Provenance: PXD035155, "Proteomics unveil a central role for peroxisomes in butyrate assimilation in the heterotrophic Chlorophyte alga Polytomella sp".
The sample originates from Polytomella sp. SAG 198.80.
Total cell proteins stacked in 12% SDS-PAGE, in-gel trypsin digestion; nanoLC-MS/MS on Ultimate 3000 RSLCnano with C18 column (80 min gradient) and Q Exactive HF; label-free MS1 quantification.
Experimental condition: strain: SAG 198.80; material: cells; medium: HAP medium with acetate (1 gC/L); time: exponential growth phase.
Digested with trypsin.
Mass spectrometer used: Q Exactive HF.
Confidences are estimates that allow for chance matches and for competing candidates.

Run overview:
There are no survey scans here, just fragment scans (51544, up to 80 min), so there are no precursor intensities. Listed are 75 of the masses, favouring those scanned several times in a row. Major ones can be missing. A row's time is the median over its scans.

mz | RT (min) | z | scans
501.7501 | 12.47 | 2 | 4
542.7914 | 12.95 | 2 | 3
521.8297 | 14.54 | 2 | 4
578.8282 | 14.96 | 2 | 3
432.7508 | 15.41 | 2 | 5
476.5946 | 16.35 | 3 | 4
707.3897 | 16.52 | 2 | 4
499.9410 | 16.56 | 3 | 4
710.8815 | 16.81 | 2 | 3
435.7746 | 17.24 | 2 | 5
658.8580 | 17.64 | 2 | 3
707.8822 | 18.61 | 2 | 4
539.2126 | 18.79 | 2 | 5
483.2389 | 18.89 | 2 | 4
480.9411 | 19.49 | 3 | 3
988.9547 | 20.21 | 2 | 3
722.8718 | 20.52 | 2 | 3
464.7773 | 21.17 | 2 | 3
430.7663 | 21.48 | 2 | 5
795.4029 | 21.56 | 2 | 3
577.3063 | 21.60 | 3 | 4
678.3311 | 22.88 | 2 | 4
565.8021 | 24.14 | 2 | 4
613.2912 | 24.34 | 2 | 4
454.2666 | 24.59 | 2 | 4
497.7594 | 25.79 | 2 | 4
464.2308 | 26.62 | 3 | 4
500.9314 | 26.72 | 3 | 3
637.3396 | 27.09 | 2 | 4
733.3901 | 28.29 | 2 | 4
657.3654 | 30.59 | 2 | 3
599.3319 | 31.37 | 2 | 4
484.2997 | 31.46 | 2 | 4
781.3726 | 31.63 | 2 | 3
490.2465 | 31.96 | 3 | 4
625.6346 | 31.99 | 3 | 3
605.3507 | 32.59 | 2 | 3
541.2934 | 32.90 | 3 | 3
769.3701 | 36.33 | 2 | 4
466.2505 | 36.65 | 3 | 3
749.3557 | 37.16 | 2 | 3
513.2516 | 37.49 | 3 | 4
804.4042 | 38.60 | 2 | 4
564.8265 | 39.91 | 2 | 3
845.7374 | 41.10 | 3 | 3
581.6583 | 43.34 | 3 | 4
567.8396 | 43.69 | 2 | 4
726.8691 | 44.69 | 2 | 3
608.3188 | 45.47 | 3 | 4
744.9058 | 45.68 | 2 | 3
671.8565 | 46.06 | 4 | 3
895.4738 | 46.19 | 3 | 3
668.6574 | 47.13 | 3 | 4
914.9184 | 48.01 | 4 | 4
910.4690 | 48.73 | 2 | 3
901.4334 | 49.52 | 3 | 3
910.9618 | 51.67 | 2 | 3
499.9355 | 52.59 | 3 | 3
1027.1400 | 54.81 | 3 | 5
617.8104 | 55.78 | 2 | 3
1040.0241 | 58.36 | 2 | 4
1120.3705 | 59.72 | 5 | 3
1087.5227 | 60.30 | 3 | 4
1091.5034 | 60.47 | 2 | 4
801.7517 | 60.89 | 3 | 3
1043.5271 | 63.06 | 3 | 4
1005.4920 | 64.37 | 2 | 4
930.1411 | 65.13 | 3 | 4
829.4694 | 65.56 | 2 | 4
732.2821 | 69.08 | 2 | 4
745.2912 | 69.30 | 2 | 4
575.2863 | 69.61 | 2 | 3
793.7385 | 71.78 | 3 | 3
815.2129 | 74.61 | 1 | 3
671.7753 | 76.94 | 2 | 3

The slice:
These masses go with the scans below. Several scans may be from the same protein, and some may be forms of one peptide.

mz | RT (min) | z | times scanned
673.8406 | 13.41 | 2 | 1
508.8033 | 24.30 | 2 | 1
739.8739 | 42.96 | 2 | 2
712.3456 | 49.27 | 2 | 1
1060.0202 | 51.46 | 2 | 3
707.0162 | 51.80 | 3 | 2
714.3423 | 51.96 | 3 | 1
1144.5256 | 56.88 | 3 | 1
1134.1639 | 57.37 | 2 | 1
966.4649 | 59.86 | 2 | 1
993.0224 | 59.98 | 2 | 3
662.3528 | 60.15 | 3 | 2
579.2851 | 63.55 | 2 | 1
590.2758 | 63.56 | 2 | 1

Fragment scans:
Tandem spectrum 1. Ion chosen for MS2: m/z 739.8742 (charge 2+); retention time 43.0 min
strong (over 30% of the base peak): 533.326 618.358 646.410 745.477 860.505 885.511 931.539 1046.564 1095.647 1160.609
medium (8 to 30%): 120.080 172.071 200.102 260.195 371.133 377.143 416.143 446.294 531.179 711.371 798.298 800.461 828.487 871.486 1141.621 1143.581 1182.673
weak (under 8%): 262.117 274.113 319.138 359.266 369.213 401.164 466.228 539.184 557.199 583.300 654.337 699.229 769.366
Fragment annotation: immonium F = 120.080 | b2 = 172.071 | y2 = 260.195 | NF internal = 262.117 | b3 = 319.138 | y3 = 359.266 | FND internal = 377.143 | DADV internal = 401.164 | y4 = 446.294 | b5-NH3 = 531.179 | y5 = 533.326 | y6 = 646.410 | y12++ = 654.337 | y7 = 745.477 | y8 = 860.505 | y9 = 931.539 | y10 = 1046.564 | y11-NH3 = 1143.581 | y11 = 1160.609
Possible sequences: {"GNFNDADVLSSVLK": "near certain, 99%"}

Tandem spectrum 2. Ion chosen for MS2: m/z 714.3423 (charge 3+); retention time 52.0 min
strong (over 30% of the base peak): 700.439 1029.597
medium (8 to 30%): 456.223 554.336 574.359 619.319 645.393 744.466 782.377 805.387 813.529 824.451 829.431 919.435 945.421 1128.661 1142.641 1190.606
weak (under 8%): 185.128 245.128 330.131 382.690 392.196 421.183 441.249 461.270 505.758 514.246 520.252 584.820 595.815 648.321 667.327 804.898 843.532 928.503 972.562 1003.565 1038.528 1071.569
Fragment annotation: -
Possible sequences: unassigned

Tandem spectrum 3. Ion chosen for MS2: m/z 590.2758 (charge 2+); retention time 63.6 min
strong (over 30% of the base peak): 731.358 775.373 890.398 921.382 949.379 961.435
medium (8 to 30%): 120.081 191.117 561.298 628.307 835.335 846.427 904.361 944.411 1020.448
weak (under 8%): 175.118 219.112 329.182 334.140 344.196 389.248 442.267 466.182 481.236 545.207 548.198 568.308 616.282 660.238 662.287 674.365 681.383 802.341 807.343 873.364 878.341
Fragment annotation: -
Possible sequences: no confident match

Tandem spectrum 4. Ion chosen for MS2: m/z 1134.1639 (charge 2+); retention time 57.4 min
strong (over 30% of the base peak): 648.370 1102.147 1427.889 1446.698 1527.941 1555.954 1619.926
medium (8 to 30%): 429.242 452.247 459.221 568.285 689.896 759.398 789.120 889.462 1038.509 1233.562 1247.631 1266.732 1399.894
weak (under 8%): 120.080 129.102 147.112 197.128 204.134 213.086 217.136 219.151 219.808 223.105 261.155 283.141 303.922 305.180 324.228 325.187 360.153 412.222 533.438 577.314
Fragment annotation: immonium F = 120.080 | y1-H2O = 129.102 | y1 = 147.112 | y2 = 204.134 | y3 = 305.180 | PLL internal = 324.228 | QPV internal = 325.187 | y4 = 452.247 | y6 = 648.370 | y7-NH3 = 759.398 | b13-CH4SO = 1427.889 | b14-CH4SO = 1555.954 | b14 = 1619.926
Possible sequences: {"VM(ox)RPLELISPLLIQPVFTGK": "very likely, 90%"}

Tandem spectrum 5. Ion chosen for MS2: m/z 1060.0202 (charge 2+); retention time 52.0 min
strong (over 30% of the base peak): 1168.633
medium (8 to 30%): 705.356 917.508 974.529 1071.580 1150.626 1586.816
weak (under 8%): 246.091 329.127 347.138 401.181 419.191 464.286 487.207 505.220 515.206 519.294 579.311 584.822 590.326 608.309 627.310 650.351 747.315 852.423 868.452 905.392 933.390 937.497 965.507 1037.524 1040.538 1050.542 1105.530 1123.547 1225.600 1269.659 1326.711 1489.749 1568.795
Fragment annotation: b2 = 246.091 | b3-H2O = 329.127 | b3 = 347.138 | PYGT internal = 419.191 | y4 = 464.286 | b4-H2O = 515.206 | PPGPGI internal = 519.294 | y5 = 579.311 | y12++ = 584.822 | y6 = 650.351 | y9 = 917.508 | b8-H2O = 933.390 | y10 = 974.529 | y11 = 1071.580 | y12-H2O = 1150.626 | y12 = 1168.633 | y14 = 1326.711 | y16-H2O = 1568.795 | y16 = 1586.816
Possible sequences: {"MNTWPYGTPPGPGIADFIGK": "near certain, 99%"}

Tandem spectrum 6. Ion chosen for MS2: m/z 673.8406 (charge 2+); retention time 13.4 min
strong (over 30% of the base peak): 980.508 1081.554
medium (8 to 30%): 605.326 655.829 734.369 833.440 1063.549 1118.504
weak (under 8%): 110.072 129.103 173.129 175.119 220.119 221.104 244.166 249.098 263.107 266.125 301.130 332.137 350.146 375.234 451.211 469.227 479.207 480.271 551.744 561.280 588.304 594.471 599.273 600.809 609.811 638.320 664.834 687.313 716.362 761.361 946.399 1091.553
Fragment annotation: immonium H = 110.072 | y1 = 175.119 | b2-NH3 = 249.098 | b2 = 266.125 | b3-NH3 = 350.146 | y3 = 375.234 | y5-NH3 = 588.304 | y10-H2O++ = 600.809 | y5 = 605.326 | y10++ = 609.811 | precursor-H2O++ = 664.834 | y6-H2O = 716.362 | y6 = 734.369 | y7 = 833.440 | y8 = 980.508 | y9-H2O = 1063.549 | y9 = 1081.554
Possible sequences: {"QHTFVETESIR": "near certain, 99%"}

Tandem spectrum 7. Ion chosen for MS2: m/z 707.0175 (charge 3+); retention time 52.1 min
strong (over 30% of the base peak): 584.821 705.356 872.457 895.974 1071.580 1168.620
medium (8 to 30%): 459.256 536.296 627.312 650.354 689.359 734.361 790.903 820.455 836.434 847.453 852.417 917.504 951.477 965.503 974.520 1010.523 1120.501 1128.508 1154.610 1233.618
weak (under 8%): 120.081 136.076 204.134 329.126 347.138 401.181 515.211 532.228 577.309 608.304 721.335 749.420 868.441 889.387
Same neutral mass as scan 5, at another charge and at about the same time. The peaks in common include scan 5's b3, y6, y9, y10, y11, y12 and y12++.
Fragment annotation: immonium F = 120.081 | immonium Y = 136.076 | y2 = 204.134 | b3-H2O = 329.126 | b3 = 347.138 | y9++ = 459.256 | b4-H2O = 515.211 | y11++ = 536.296 | y12++ = 584.821 | y6 = 650.354 | y8 = 820.455 | y9 = 917.504 | y10 = 974.520 | y11 = 1071.580 | y12 = 1168.620
Possible sequences: {"MNTWPYGTPPGPGIADFIGK": "very likely, 90%"}

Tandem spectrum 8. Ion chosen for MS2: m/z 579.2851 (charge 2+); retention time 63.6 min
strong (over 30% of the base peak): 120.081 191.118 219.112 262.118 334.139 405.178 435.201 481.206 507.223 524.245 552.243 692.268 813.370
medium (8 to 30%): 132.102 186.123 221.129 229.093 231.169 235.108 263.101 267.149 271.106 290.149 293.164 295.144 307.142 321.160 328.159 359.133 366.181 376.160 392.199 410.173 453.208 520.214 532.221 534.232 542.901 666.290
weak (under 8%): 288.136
Fragment annotation: immonium F = 120.081 | y1 = 132.102 | a2 = 191.118 | b2 = 219.112 | NN internal = 229.093 | y2 = 231.169 | DF-CO internal = 235.108 | FN internal = 262.118 | DF internal = 263.101 | FF-CO internal = 267.149 | b3 = 290.149 | FF internal = 295.144 | NNV internal = 328.159 | FAD internal = 334.139 | FNN internal = 376.160 | b4 = 405.178 | DFF internal = 410.173 | FADF internal = 481.206 | a5 = 524.245 | b5-H2O = 534.232 | b5 = 552.243
Possible sequences: {"AFADFFNNVL": "near certain, 99%"}

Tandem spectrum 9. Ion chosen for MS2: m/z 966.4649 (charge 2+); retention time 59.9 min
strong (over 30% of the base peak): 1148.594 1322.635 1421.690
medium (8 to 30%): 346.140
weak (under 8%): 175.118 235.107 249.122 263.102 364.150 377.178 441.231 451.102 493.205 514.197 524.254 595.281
Fragment annotation: -
Possible sequences: unassigned

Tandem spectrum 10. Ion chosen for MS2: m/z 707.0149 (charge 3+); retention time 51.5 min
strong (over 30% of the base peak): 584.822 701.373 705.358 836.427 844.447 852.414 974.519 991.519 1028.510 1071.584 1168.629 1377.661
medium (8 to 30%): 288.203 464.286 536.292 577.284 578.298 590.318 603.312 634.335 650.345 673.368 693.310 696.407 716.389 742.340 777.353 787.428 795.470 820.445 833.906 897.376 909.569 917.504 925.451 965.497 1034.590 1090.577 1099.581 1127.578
The same neutral mass as scan 5, at another charge and at about the same time. The peaks in common include scan 5's y4, y6, y9, y10, y11, y12 and y12++.
Fragment annotation: y4 = 464.286 | y11++ = 536.292 | y12++ = 584.822 | y6 = 650.345 | y8 = 820.445 | y9 = 917.504 | y10 = 974.519 | y11 = 1071.584 | y12 = 1168.629
Possible sequences: {"MNTWPYGTPPGPGIADFIGK": "very likely, 90%"}

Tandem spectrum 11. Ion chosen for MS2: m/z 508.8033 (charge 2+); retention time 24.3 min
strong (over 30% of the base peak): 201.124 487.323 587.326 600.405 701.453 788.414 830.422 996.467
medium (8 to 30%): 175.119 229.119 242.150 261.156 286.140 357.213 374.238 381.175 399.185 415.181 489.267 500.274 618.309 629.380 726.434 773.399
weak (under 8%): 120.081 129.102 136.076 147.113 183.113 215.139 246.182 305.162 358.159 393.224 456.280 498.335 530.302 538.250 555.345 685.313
Fragment annotation: y1-H2O = 129.102 | y1 = 147.113 | y2 = 246.182 | y3-NH3 = 357.213 | y3 = 374.238 | b4-H2O = 399.185 | TLLQ internal = 456.280 | y4 = 487.323 | y5 = 600.405 | y6 = 701.453
Possible sequences: {"ESVTLLQVK": "near certain, 99%"}

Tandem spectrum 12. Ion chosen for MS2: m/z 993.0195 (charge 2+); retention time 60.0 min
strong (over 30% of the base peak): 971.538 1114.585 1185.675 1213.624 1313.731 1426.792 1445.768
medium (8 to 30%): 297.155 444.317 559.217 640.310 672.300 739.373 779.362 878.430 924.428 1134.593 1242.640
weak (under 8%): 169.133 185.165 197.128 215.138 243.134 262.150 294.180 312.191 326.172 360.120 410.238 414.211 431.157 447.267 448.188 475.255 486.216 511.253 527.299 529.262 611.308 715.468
Fragment annotation: PAQ internal = 297.155 | b3 = 360.120 | PAQI internal = 410.238 | b4 = 431.157 | y4 = 444.317 | b5 = 559.217 | b6 = 672.300 | y7 = 715.468 | y11 = 1185.675 | y12 = 1313.731
Possible sequences: {"M(ox)DPAQIQNDIQTAVALLK": "very likely, 90%"}

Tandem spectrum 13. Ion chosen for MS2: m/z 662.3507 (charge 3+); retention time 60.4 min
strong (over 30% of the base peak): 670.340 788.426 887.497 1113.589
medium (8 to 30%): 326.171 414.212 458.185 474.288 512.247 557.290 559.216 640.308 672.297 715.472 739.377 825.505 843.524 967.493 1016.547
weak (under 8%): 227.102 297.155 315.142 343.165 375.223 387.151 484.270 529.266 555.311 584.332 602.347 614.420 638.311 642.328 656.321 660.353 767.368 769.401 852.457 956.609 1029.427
Same neutral mass as scan 12, in a different charge state and at about the same time. The peaks in common include scan 12's b5, b6 and y7.
Fragment annotation: b5 = 559.216 | y11-H2O++ = 584.332 | y6 = 614.420 | b6 = 672.297 | y7 = 715.472 | y8 = 843.524 | y9 = 956.609 | b9 = 1029.427
Possible sequences: {"M(ox)DPAQIQNDIQTAVALLK": "very likely, 90%"}

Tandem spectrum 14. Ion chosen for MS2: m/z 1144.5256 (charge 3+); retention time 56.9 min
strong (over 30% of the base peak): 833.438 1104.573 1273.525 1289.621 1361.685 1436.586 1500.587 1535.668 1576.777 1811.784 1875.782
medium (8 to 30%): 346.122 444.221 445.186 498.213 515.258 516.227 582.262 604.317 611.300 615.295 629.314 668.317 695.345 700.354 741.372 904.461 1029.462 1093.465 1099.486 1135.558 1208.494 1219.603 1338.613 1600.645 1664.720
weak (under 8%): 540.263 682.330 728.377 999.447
Fragment annotation: TDE internal = 346.122 | b5-H2O = 498.213 | PFAAQ internal = 515.258 | b5 = 516.227 | y6-CH4SO = 604.317 | y5 = 611.300 | b6 = 615.295 | y6 = 668.317 | b7 = 728.377 | y9-CH4SO = 1029.462 | y9 = 1093.465 | y10 = 1208.494 | y12 = 1500.587 | y13-CH4SO = 1535.668 | y15-CH4SO = 1811.784 | y15 = 1875.782
Possible sequences: {"AVTDEVLAGPFAAQSVFEVYEDQC(cam)HGFM(ox)AAR": "very likely, 90%"}

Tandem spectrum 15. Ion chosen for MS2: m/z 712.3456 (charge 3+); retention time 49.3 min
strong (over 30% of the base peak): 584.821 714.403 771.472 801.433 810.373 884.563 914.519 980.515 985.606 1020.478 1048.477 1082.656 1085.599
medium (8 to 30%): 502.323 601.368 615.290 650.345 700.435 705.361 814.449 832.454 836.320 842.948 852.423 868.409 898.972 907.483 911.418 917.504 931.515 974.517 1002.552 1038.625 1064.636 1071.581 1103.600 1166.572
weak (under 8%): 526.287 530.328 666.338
Relative to scan 7, the neutral mass is about 15.98 Da heavier. The peaks in common include scan 7's y6, y9, y10, y11 and y12++.
Fragment annotation: y12++ = 584.821 | y6 = 650.345 | y9 = 917.504 | y10 = 974.517 | y11 = 1071.581
Possible sequences: {"M(ox)NTWPYGTPPGPGIADFIGK": "very likely, 90%"}

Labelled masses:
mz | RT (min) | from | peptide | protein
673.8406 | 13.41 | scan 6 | QHTFVETESIR | Coatomer subunit delta (A0A6U0YUR0)
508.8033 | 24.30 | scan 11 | ESVTLLQVK | Coatomer subunit delta (A0A6U0YUR0)
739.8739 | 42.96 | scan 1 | GNFNDADVLSSVLK | Dienelactone hydrolase domain-containing protein (A0A7S0UT84)
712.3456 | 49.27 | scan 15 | M(ox)NTWPYGTPPGPGIADFIGK | Dienelactone hydrolase domain-containing protein (A0A7S0UT84)
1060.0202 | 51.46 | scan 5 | MNTWPYGTPPGPGIADFIGK | Dienelactone hydrolase domain-containing protein (A0A7S0UT84)
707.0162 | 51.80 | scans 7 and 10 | MNTWPYGTPPGPGIADFIGK | Dienelactone hydrolase domain-containing protein (A0A7S0UT84)
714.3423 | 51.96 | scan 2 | unassigned | -
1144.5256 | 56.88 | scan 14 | AVTDEVLAGPFAAQSVFEVYEDQC(cam)HGFM(ox)AAR | Dienelactone hydrolase domain-containing protein (A0A7S0UT84)
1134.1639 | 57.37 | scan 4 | VM(ox)RPLELISPLLIQPVFTGK | Peroxisomal membrane protein 11C (A0A7S0US10)
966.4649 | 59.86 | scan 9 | unassigned | -
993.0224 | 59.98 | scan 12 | M(ox)DPAQIQNDIQTAVALLK | Dienelactone hydrolase domain-containing protein (A0A7S0UT84)
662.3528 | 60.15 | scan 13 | M(ox)DPAQIQNDIQTAVALLK | Dienelactone hydrolase domain-containing protein (A0A7S0UT84)
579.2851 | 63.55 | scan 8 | AFADFFNNVL | Dienelactone hydrolase domain-containing protein (A0A7S0UT84)
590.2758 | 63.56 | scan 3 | unassigned | -

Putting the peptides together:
- Scans 1, 5, 7, 8, 10, 12, 13, 14 and 15: 5 peptides of Dienelactone hydrolase domain-containing protein (PPAR00522_LOCUS7713, A0A7S0UT84, Polytomella parva). These scans cover residues 85-122, 189-233 and 237-246 of its 246 residues.
- Scans 6 and 11: 2 peptides of Coatomer subunit delta (PPAR00522_LOCUS19927, A0A6U0YUR0, Polytomella parva). These scans cover residues 45-55 and 123-131 of its 253 residues.